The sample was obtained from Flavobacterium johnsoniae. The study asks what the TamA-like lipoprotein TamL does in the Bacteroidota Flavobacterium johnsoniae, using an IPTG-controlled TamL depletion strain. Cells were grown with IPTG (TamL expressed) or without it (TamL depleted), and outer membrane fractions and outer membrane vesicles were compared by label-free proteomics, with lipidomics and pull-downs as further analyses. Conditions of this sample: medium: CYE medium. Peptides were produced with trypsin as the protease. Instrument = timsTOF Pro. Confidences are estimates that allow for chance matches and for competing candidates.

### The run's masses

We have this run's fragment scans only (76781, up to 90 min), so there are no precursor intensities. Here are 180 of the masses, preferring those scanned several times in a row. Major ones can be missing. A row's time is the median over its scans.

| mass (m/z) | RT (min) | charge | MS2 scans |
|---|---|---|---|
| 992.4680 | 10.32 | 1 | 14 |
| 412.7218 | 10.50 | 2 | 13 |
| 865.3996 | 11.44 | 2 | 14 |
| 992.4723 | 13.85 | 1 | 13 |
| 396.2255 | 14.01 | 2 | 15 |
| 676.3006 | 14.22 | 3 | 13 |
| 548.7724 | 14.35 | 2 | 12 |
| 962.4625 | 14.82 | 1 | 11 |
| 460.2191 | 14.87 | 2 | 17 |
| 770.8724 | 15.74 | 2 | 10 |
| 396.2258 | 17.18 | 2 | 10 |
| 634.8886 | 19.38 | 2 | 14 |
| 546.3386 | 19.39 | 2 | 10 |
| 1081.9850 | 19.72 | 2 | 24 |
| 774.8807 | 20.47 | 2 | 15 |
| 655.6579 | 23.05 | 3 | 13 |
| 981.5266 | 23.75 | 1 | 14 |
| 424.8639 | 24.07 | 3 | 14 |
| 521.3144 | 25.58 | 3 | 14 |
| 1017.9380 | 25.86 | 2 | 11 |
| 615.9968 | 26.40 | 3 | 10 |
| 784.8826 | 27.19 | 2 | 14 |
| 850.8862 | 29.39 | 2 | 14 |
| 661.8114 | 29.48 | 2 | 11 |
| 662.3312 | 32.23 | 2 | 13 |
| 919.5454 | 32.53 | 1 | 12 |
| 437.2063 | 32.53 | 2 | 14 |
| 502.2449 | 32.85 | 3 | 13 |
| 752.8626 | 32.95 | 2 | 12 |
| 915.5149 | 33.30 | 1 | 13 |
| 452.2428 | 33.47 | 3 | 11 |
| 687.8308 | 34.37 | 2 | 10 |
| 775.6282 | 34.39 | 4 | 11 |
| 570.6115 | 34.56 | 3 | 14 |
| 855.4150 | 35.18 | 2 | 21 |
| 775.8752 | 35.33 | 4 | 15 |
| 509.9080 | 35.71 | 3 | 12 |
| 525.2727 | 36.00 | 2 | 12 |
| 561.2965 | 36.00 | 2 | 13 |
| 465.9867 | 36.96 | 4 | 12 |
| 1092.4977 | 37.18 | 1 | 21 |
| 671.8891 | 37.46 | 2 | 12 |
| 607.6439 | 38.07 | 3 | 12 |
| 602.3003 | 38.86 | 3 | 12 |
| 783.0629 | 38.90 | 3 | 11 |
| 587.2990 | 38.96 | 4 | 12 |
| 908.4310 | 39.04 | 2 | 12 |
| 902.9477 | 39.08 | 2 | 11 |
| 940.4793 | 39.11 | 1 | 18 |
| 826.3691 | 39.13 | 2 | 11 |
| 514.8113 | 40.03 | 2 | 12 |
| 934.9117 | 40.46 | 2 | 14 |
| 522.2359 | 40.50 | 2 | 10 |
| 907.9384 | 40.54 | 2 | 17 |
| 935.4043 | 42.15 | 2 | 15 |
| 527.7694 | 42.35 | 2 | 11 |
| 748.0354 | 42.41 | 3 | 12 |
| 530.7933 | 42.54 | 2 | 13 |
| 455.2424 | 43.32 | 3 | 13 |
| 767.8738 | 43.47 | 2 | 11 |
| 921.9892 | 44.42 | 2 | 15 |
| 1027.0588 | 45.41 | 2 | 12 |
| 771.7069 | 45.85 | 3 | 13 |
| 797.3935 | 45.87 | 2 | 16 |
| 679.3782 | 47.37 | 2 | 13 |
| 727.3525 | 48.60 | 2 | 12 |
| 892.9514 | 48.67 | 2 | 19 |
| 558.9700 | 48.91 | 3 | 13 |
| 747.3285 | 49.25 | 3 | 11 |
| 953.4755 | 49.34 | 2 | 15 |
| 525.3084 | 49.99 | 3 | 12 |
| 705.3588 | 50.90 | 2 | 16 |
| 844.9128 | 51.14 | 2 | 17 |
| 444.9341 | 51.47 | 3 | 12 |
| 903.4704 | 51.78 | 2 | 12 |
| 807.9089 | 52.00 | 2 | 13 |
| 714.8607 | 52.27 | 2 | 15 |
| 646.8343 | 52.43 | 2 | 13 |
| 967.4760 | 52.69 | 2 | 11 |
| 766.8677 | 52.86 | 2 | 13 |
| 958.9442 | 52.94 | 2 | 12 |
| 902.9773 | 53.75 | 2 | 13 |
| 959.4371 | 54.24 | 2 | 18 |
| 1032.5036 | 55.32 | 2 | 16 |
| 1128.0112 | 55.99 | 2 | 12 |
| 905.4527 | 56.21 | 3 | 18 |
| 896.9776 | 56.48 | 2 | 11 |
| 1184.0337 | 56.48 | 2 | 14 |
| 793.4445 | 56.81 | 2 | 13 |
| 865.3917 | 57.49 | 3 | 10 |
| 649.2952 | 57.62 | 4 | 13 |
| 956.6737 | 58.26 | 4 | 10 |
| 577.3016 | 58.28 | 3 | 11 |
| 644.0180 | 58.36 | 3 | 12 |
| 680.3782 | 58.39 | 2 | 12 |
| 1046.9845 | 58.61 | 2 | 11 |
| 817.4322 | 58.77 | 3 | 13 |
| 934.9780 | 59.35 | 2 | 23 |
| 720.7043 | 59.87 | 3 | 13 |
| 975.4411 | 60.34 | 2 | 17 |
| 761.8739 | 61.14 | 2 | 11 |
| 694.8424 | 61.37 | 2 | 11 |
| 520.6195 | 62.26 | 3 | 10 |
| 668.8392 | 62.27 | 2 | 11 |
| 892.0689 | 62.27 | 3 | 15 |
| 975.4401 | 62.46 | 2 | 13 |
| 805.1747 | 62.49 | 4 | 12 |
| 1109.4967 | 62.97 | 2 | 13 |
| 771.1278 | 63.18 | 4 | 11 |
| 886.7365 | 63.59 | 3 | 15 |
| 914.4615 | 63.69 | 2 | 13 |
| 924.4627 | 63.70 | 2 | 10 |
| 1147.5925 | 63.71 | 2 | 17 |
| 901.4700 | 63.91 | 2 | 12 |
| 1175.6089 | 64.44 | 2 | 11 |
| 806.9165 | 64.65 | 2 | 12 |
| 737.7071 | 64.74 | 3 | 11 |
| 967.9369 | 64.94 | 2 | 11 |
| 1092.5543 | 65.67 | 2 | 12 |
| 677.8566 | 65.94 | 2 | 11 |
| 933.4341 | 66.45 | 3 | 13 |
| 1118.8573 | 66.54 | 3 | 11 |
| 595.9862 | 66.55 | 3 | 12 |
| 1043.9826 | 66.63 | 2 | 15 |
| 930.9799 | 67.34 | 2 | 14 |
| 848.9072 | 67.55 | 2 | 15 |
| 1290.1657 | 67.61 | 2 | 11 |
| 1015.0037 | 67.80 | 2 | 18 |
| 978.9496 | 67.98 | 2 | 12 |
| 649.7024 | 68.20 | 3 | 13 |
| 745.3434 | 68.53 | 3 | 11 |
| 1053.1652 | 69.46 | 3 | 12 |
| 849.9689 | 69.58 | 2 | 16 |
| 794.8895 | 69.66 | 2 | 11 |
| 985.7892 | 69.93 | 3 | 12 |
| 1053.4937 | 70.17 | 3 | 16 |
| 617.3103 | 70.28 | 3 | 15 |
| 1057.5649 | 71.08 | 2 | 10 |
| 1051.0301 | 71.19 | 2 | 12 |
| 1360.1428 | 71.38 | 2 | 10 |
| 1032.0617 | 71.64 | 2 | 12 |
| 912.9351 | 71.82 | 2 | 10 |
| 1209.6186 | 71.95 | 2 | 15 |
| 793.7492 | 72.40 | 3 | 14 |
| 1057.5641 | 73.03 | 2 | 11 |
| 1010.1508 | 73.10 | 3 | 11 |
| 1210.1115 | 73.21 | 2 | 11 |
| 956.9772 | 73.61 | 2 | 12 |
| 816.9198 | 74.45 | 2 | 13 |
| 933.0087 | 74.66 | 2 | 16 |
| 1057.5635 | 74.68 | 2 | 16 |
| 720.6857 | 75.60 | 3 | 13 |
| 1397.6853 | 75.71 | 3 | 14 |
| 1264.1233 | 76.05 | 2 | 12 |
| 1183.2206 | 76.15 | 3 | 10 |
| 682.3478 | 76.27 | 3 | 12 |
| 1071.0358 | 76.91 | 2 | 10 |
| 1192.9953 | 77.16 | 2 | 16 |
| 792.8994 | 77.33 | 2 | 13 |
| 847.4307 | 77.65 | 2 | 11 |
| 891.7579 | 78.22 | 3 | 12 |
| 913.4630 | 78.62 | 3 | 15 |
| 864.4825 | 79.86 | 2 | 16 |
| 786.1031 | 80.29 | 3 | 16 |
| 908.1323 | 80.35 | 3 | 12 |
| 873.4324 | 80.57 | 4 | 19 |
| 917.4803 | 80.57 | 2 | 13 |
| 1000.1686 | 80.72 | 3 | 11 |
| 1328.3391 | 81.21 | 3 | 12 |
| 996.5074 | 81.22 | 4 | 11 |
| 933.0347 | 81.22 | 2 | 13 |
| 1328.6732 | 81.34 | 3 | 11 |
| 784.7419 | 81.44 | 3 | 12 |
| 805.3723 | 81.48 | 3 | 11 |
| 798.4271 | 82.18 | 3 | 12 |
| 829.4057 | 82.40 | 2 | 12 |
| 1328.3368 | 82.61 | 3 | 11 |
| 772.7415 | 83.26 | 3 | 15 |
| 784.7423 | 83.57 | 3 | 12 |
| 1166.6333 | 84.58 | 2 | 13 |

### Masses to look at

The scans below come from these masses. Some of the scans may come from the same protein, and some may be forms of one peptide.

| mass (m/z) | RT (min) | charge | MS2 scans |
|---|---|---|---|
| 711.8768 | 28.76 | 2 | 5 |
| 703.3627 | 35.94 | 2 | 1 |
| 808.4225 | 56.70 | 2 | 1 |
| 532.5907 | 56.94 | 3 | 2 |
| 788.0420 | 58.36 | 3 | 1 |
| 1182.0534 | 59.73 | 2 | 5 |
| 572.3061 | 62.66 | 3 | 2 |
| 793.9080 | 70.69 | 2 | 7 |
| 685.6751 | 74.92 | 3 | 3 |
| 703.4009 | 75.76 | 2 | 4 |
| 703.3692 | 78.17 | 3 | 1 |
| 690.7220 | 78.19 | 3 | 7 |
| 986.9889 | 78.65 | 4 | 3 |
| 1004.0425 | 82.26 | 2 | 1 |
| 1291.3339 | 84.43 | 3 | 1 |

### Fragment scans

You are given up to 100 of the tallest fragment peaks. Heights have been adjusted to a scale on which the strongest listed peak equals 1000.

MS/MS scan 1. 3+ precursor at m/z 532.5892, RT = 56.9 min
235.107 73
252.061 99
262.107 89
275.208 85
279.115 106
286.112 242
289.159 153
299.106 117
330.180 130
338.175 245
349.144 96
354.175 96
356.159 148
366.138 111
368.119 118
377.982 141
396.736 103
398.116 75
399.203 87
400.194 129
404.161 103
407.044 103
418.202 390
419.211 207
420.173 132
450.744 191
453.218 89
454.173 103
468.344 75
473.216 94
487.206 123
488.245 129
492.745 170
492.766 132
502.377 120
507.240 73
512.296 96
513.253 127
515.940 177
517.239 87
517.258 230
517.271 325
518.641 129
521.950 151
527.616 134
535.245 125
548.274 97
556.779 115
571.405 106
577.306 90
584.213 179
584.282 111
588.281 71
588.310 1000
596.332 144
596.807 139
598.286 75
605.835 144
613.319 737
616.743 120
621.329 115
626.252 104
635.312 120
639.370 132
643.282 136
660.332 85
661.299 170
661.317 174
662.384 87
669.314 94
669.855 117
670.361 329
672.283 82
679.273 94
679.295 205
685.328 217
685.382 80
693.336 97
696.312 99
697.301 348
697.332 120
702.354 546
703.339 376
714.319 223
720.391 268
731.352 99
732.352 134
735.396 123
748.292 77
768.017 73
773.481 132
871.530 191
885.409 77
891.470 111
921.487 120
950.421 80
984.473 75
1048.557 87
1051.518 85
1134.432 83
Identified fragments:
  286.112 b3
  289.159 y2
  399.203 b4
  400.194 y3-18
  418.202 y3
  517.239 y9-17^2
  517.271 y4
  588.310 y5
  643.282 b6-17
  685.328 y6-17
  702.354 y6
  714.319 b7-17
  731.352 b7
  732.352 y13-18^2
Peptide candidates: {"NNGIFNAYNAVENR": "99%"}

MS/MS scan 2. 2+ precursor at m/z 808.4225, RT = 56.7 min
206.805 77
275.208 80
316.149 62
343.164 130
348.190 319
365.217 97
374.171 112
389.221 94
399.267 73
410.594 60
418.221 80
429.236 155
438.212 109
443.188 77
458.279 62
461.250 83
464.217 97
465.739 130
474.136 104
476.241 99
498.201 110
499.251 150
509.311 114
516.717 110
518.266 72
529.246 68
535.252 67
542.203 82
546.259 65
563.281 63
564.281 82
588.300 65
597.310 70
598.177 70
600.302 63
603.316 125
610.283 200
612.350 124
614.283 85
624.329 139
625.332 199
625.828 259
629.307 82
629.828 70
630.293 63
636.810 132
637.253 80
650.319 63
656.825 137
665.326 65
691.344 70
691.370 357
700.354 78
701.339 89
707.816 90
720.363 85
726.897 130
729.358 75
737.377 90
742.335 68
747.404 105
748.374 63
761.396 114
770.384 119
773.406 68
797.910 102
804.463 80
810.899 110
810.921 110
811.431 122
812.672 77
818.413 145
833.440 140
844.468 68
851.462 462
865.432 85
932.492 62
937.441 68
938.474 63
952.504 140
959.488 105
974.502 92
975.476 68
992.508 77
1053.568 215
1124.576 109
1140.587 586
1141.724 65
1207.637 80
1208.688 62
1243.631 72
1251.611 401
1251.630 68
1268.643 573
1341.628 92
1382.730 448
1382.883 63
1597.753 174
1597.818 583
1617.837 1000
Identified fragments:
  275.208 y2
  348.190 b3
  476.241 b4
  509.311 y4
  546.259 b5-17
  563.281 b5
  624.329 y5
  625.828 y11-18^2
  691.370 y12^2
  833.440 y7-18
  851.462 y7
  952.504 y8
  974.502 b9-18
  975.476 b9-17
  992.508 b9
  1053.568 y9
  1140.587 y10
  1251.630 y11-17
  1268.643 y11
  1341.628 b12
Peptide candidates: {"SFLQSTTNLDFSKK": "99%"}

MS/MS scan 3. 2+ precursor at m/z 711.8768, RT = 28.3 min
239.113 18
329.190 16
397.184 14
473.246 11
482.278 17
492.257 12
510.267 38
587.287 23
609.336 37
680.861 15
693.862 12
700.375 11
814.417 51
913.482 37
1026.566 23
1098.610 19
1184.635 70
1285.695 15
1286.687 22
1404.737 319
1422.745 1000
Identified fragments:
  239.113 b2
  329.190 y3
  397.184 b4
  473.246 y5
  492.257 b5-18
  510.267 b5
  587.287 y6
  609.336 b6
  700.375 y7
  814.417 y8
  913.482 y9
  1026.566 y10
  1184.635 y12
  1285.695 y13
  1422.745 p
Peptide candidates: {"HTSALVNINGSPGR": "99%"}

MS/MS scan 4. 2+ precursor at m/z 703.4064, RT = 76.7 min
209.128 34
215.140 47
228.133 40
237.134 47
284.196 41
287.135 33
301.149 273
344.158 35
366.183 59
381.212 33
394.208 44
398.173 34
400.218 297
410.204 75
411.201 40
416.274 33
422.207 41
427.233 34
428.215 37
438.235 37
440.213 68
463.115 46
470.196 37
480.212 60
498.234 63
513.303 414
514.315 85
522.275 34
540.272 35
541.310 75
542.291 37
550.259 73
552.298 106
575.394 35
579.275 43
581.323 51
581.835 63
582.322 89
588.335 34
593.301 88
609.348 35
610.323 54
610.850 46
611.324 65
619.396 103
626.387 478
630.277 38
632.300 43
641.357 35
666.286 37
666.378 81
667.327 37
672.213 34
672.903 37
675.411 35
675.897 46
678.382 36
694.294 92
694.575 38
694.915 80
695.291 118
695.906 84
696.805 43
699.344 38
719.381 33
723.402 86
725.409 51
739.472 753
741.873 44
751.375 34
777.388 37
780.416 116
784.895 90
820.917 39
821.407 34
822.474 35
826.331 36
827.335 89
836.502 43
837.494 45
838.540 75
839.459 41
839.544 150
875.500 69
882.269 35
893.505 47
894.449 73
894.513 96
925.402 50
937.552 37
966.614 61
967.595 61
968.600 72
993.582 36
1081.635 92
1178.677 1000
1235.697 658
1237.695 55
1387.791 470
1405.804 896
Identified fragments:
  228.133 b3
  301.149 y3
  400.218 y4
  422.207 b5-18
  440.213 b5
  513.303 y5
  541.310 y10^2
  550.259 b6-18
  581.323 y11-17^2
  609.348 y12-18^2
  626.387 y6
  666.378 y13-17^2
  739.472 y7
  780.416 b8
  838.540 y8
  875.500 b9-18
  893.505 b9
  1081.635 y10
  1178.677 y11
  1235.697 y12
  1405.804 p
Peptide candidates: {"GLGPDQVLILVN[Ammonia-loss]GK": "70%"}

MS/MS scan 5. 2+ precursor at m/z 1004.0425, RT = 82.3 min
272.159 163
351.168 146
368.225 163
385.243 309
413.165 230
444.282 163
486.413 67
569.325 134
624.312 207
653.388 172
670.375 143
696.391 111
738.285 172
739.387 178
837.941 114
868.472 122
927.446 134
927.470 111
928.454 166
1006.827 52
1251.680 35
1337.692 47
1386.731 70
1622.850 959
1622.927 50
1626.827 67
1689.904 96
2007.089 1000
Identified fragments:
  272.159 b3
  385.243 b4
  569.325 b6
  670.375 b7
  739.387 b8-18
  868.472 y16^2
  927.446 y8
  1337.692 y12
  1622.850 y15
  1689.904 b16
Peptide candidates: {"TGILPSTSPLIVTDFFGNK": "90%"}

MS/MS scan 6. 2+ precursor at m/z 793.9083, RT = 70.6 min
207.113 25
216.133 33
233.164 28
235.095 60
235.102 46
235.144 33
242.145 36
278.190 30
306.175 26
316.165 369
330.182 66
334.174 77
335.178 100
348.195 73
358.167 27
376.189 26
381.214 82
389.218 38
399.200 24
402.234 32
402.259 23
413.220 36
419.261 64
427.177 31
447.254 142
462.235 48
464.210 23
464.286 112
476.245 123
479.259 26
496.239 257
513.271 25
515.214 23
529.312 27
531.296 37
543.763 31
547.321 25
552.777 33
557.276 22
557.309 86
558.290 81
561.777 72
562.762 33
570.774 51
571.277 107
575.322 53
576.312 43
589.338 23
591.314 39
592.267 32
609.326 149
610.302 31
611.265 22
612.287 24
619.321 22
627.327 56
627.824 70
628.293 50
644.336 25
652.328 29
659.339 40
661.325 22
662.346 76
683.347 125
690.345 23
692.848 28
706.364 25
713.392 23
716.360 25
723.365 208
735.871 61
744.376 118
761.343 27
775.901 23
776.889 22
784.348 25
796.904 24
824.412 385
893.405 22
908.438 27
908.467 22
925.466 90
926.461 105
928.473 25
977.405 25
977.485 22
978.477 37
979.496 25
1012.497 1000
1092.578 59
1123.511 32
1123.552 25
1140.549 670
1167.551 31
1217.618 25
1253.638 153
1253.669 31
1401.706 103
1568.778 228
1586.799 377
Identified fragments:
  216.133 y2-18
  316.165 b3-18
  334.174 b3
  381.214 y3
  389.218 int. FLQ
  419.261 a4
  447.254 b4
  476.245 int. SFLQ
  496.239 y4
  547.321 a5
  557.309 b5-18
  558.290 b5-17
  561.777 y10-18^2
  570.774 y10^2
  575.322 b5
  591.314 y5-18
  609.326 y5
  627.327 y11^2
  627.824 y11^2 isotope
  644.336 b6-18
  662.346 b6
  723.365 y6
  735.871 y13-17^2
  744.376 y13^2
  824.412 y7
  908.438 y8-17
  925.466 y8
  926.461 y8 isotope
  978.477 b9
  1012.497 y9
  1123.511 y10-17
  1140.549 y10
  1253.638 y11
  1586.799 p
Peptide candidates: {"VSFLQSTTNLDFSK": "99%"}

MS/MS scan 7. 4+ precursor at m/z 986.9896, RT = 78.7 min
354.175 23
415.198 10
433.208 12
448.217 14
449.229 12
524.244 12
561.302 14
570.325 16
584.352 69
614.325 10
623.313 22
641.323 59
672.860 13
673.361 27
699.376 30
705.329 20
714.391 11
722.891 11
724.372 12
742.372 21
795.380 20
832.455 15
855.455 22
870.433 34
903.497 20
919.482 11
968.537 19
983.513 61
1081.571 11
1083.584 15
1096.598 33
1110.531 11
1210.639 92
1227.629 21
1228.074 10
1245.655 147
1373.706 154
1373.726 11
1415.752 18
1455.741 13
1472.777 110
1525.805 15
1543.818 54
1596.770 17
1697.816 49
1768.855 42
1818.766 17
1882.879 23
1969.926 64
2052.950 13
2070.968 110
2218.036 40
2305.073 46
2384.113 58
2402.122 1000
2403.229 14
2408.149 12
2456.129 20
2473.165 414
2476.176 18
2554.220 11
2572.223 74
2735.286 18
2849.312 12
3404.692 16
Identified fragments:
  354.175 b4
  433.208 int. PSFT
  448.217 int. NYVA
  524.244 b6-18
  584.352 y5
  623.313 b7-18
  641.323 b7
  699.376 y6
  724.372 b8-18
  742.372 b8
  870.433 b9
  983.513 b10
  1096.598 b11
  1210.639 b12
  1228.074 y24-18^2
  1373.706 b13
  1455.741 b14-17
  1472.777 b14
  1525.805 b15-18
  1543.818 b15
  1596.770 y15
  1697.816 y16
  1768.855 y17
  1882.879 y18
  1969.926 y19
  2052.950 y20-18
  2070.968 y20
  2218.036 y21
  2305.073 y22
  2384.113 y23-18
  2402.122 y23
  2456.129 y24-17
  2473.165 y24
  2554.220 y25-18
  2572.223 y25
  2735.286 y26
  2849.312 y27
Peptide candidates: {"GAPQTSVTQILNYVAPSFTSNATSTADATDHVDPAQLR": "99%"}

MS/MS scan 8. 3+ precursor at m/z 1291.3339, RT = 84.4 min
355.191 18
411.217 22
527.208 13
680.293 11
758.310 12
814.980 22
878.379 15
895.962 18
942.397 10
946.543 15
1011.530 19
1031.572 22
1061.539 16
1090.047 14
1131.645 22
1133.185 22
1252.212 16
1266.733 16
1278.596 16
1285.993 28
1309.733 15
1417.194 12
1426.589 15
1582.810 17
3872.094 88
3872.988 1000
Identified fragments:
  527.208 b6-18
  878.379 b9
  1031.572 y19^2
  1131.645 y21^2
  1252.212 y24^2
  1309.733 y11
  1426.589 b14
Peptide candidates: {"AGEEASYGLYDVNGALVTGILPSTSPLIVTDFFGNKR": "60%"}

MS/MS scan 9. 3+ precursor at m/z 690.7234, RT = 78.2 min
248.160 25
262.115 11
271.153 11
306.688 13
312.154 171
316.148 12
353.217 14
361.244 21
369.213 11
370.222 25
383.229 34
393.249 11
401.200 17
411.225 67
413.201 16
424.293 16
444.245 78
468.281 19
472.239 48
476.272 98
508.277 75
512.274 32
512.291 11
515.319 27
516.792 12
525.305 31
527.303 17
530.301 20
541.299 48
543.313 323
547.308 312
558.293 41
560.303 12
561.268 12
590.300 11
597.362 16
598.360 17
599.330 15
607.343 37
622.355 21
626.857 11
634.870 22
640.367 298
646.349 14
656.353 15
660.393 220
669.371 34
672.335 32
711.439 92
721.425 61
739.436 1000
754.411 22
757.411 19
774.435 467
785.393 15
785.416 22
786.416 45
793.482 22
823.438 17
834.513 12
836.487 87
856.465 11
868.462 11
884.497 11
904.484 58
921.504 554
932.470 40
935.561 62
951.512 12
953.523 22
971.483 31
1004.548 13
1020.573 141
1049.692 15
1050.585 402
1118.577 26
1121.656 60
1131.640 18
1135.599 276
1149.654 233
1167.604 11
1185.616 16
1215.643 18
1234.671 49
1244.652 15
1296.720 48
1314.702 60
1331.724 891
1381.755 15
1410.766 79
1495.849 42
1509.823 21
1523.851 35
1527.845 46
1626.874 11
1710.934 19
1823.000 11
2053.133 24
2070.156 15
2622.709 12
Identified fragments:
  248.160 y2
  312.154 int. DVP
  316.148 int. TDV
  361.244 y3
  370.222 b7^2
  393.249 int. VPVP
  411.225 int. DVPV
  413.201 int. TDVP
  444.245 b4
  468.281 b9^2
  476.272 y4
  508.277 int. PVPVD
  515.319 a5
  516.792 b10-18^2
  525.305 b5-18
  543.313 b5
  547.308 y5
  558.293 int. PVDVF
  607.343 int. PVPVDV
  622.355 b6-18
  640.367 b6
  660.393 y6
  672.335 int. PVDVFN
  711.439 a7
  721.425 b7-18
  739.436 b7
  757.411 y7-17
  774.435 y7
  836.487 b8
  904.484 y8-17
  921.504 y8
  935.561 b9
  953.523 b18-18^2
  1020.573 y9
  1050.585 b10
  1118.577 y10-17
  1121.656 a11
  1131.640 b11-18
  1135.599 y10
  1149.654 b11
  1234.671 y11
  1296.720 b12
  1314.702 y12-17
  1331.724 y12
  1410.766 b13
  1495.849 a14
  1509.823 y14-18
  1523.851 b14
  1527.845 y14
  1823.000 b17
  2070.156 p
Peptide candidates: {"VKTDVPVPVDVFNIADITK": "99%"}

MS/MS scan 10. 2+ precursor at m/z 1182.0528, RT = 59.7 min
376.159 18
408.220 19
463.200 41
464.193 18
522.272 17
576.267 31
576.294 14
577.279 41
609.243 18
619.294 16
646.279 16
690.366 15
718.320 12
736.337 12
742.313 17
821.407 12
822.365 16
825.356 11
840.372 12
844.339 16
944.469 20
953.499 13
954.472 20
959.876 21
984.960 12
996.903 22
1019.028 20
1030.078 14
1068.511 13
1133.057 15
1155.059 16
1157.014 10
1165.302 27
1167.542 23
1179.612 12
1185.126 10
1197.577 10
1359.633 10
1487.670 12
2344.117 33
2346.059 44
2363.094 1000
Identified fragments:
  408.220 y3
  463.200 b4
  522.272 y4
  576.267 b5
  646.279 b6-17
  736.337 y7-17
  822.365 y8-18
  840.372 y8
  1068.511 y10
  1167.542 b11
  1359.633 y13
  1487.670 y14
  2363.094 p
Peptide candidates: {"NANYISGGVQYGAN[Deamidated]LSSGSNNFK": "85%"}

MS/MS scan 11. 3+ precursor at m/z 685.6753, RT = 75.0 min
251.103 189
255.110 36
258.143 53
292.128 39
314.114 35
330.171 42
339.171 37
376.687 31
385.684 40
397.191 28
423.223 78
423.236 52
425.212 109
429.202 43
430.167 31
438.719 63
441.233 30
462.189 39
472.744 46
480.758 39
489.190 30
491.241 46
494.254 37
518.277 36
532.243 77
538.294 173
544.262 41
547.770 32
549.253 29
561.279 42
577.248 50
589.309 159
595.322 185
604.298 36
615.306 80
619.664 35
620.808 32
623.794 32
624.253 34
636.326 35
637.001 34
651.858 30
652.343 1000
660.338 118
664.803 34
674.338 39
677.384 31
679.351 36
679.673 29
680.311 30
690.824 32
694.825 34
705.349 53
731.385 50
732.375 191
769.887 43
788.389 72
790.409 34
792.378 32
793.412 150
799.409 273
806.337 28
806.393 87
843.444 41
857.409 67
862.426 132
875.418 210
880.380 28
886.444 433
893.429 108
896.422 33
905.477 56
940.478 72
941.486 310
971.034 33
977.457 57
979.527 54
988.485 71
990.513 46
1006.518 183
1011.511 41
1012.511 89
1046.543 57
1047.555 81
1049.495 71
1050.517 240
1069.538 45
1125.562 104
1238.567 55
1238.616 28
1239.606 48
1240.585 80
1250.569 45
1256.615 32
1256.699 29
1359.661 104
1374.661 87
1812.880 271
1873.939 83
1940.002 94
Identified fragments:
  258.143 int. GIS
  292.128 int. SFG
  425.212 y3
  441.233 int. PLTE
  538.294 y4
  561.279 y15^3
  595.322 y5
  604.298 b5
  652.343 y6
  679.673 p-18^3
  705.349 b6
  788.389 b7-18
  799.409 y7
  806.393 b7
  875.418 b8-18
  886.444 y8
  893.429 b8
  988.485 b9-18
  1006.518 b9
  1049.495 y9
  1238.616 b11-18
  1256.615 b11
  1873.939 y17-18
Peptide candidates: {"YPLTETTSLYSFGGISYR": "99%"}
Probable second peptide in the scan: LESDASNKYLAMAAWLDR (3+), giving y4 589.309, y6 731.385, y7 862.426, y9 1046.543

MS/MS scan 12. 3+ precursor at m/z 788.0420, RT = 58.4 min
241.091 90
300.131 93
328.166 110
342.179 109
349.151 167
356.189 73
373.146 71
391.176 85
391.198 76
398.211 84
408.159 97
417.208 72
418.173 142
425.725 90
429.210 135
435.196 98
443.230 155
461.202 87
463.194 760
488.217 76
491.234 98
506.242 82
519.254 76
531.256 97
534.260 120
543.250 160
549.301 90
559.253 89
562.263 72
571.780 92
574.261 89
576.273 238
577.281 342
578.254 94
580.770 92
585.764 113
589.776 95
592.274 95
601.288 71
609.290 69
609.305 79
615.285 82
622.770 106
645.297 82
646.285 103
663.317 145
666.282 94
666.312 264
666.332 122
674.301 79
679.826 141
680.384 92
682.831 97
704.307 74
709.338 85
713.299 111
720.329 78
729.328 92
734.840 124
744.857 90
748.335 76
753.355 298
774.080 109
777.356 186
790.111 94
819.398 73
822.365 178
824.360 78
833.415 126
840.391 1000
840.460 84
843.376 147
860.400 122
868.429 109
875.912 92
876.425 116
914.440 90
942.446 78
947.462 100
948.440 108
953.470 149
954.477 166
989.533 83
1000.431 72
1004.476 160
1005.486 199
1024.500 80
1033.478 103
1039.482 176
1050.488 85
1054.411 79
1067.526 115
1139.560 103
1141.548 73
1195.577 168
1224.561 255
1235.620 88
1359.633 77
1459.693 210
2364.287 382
Against scan 10, this peptide measures about 0.99 Da lighter. The peaks in common include that scan's b4, b5 and y8. Shifted by that mass: scan 10's y10 to 1067.526.
Identified fragments:
  300.131 b3
  342.179 int. GGVQ
  349.151 int. ANY
  373.146 int. GSNN
  391.198 y3-17
  463.194 b4
  534.260 y10^2
  559.253 b5-17
  576.273 b5
  589.776 y12-17^2
  592.274 y5-17
  609.305 y5
  645.297 b6-18
  646.285 b6-17
  663.317 b6
  666.312 y6
  679.826 y13^2
  720.329 b7
  734.840 y14-18^2
  753.355 y7
  777.356 b8
  822.365 y8-18
  840.391 y8
  876.425 b9
  953.470 y9
  954.477 y9 isotope
  1004.476 b10
  1005.486 b10 isotope
  1050.488 y10-17
  1067.526 y10
  1195.577 y12
  1224.561 b12
Peptide candidates: {"NANYISGGVQYGANLSSGSNNFK": "99%"}

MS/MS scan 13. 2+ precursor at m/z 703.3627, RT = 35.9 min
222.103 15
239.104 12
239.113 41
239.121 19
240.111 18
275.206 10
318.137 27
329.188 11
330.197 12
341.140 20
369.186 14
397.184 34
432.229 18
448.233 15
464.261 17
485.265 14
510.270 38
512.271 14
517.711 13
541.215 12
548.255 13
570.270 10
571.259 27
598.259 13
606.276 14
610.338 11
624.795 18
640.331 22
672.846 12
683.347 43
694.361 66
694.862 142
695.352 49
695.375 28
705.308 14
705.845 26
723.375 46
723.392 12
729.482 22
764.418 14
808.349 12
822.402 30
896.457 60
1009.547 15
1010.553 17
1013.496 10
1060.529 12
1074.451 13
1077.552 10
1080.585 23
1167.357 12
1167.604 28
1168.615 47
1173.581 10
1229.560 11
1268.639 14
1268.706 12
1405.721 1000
Compared with scan 3, this peptide measures about 17.03 Da lighter. The peaks in common include that scan's b2, b4, b5 and y3. Moved by the same mass: that scan's y6 to 570.270, y7 to 683.347, y9 to 896.457, y10 to 1009.547, y12 to 1167.604.
Identified fragments:
  239.113 b2
  329.188 y3
  369.186 a4
  397.184 b4
  510.270 b5
  570.270 y6
  683.347 y7
  694.361 p-18^2
  694.862 p-17^2
  723.375 b7
  896.457 y9
  1009.547 y10
  1010.553 y10 isotope
  1077.552 b11
  1080.585 y11
  1167.604 y12
  1268.639 y13
  1405.721 p
Peptide candidates: {"HTSALVNIN[Ammonia-loss]GSPGR": "70%"}

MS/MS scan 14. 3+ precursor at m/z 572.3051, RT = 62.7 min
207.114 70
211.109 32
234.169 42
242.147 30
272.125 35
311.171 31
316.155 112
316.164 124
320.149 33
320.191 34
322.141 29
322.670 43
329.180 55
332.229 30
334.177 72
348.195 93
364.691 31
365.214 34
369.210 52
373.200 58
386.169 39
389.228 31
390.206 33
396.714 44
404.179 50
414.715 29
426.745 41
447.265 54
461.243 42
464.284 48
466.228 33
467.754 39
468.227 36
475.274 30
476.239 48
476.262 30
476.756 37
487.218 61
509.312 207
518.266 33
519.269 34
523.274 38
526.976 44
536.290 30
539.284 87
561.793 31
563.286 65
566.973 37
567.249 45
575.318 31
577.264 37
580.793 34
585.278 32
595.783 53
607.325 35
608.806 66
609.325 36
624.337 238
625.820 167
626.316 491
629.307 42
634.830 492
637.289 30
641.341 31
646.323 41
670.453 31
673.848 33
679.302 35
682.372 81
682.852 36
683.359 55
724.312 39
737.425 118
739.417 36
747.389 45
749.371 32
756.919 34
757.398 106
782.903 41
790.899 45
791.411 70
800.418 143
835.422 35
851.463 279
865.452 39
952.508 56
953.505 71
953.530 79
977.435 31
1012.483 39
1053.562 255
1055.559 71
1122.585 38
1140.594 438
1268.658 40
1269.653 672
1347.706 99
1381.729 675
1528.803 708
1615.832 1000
Relative to scan 2, this peptide measures about 99.06 Da heavier. Recurring here: scan 2's y4, y5, y7, y8, y9, y10 and y11. Moved by the same mass: scan 2's b4 to 575.318 (b5 here).
Identified fragments:
  311.171 int. LQS-18
  316.164 b3-18
  329.180 int. LQS
  334.177 b3
  348.195 int. SFL
  369.210 y6^2
  404.179 int. STTN
  447.265 b4
  467.754 y8-18^2
  476.756 y8^2
  509.312 y4
  539.284 y14^3
  561.793 y10-18^2
  575.318 b5
  624.337 y5
  625.820 y11-18^2
  626.316 y11-17^2
  634.830 y11^2
  682.372 y12-18^2
  682.852 y12-17^2
  683.359 y12-17^2 isotope
  737.425 y6
  851.463 y7
  952.508 y8
  1053.562 y9
  1122.585 y10-18
  1140.594 y10
  1268.658 y11
  1381.729 y12
  1528.803 y13
  1615.832 y14
Peptide candidates: {"VSFLQSTTNLDFSKK": "99%"}

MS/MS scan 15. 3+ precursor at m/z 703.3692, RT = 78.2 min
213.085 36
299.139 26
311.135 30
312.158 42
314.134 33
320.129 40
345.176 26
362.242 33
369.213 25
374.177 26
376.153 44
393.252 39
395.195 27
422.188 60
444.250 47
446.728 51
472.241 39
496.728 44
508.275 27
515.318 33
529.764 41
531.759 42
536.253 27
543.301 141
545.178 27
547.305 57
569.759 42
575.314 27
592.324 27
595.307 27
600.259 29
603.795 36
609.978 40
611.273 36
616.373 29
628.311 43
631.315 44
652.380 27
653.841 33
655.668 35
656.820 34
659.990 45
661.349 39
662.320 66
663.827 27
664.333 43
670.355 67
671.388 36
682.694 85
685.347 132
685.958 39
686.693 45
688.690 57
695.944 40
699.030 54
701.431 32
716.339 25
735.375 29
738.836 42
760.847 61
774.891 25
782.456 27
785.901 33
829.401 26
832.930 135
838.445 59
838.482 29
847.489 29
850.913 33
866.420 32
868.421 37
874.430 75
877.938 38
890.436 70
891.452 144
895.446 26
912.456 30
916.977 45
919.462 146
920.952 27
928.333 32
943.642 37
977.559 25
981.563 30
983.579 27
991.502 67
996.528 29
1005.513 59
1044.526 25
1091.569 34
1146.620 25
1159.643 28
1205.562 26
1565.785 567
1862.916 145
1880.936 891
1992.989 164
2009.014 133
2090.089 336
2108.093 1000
Identified fragments: nothing assigned
Peptide candidates: unknown

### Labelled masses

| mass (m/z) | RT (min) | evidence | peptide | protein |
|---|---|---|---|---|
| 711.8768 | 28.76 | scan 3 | HTSALVNINGSPGR | TonB-dependent receptor, plug (A5FJU2) |
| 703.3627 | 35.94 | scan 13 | HTSALVNIN[Ammonia-loss]GSPGR (uncertain) | TonB-dependent receptor, plug (A5FJU2), if the peptide is right |
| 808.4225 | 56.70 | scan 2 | SFLQSTTNLDFSKK | TonB-dependent receptor, plug (A5FJU2) |
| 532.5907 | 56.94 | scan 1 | NNGIFNAYNAVENR | TonB-dependent receptor, plug (A5FJU2) |
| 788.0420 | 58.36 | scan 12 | NANYISGGVQYGANLSSGSNNFK | TonB-dependent receptor, plug (A5FJU2) |
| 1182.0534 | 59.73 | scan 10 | NANYISGGVQYGAN[Deamidated]LSSGSNNFK | TonB-dependent receptor, plug (A5FJU2) |
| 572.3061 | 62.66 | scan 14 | VSFLQSTTNLDFSKK | TonB-dependent receptor, plug (A5FJU2) |
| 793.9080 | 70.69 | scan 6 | VSFLQSTTNLDFSK | TonB-dependent receptor, plug (A5FJU2) |
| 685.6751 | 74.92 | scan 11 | YPLTETTSLYSFGGISYR | TonB-dependent receptor, plug (A5FJU2) |
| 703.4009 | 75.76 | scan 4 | GLGPDQVLILVN[Ammonia-loss]GK (uncertain) | TonB-dependent receptor, plug (A5FJU2), if the peptide is right |
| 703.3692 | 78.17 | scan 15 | no label | - |
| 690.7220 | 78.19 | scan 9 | VKTDVPVPVDVFNIADITK | TonB-dependent receptor, plug (A5FJU2) |
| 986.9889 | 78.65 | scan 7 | GAPQTSVTQILNYVAPSFTSNATSTADATDHVDPAQLR | TonB-dependent receptor, plug (A5FJU2) |
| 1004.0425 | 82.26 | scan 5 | TGILPSTSPLIVTDFFGNK | TonB-dependent receptor, plug (A5FJU2) |
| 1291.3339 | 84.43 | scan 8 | AGEEASYGLYDVNGALVTGILPSTSPLIVTDFFGNKR (uncertain) | TonB-dependent receptor, plug (A5FJU2), if the peptide is right |

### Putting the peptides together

- Scans 1, 2, 3, 5, 6, 7, 9, 10, 11, 12 and 14: 10 peptides of TonB-dependent receptor, plug (Fjoh_1490, A5FJU2). These scans cover residues 48-104, 121-134, 179-201, 245-258, 356-373, 460-474 and 515-533 of its 948 residues. Scans 4, 8 and 13 may belong here too.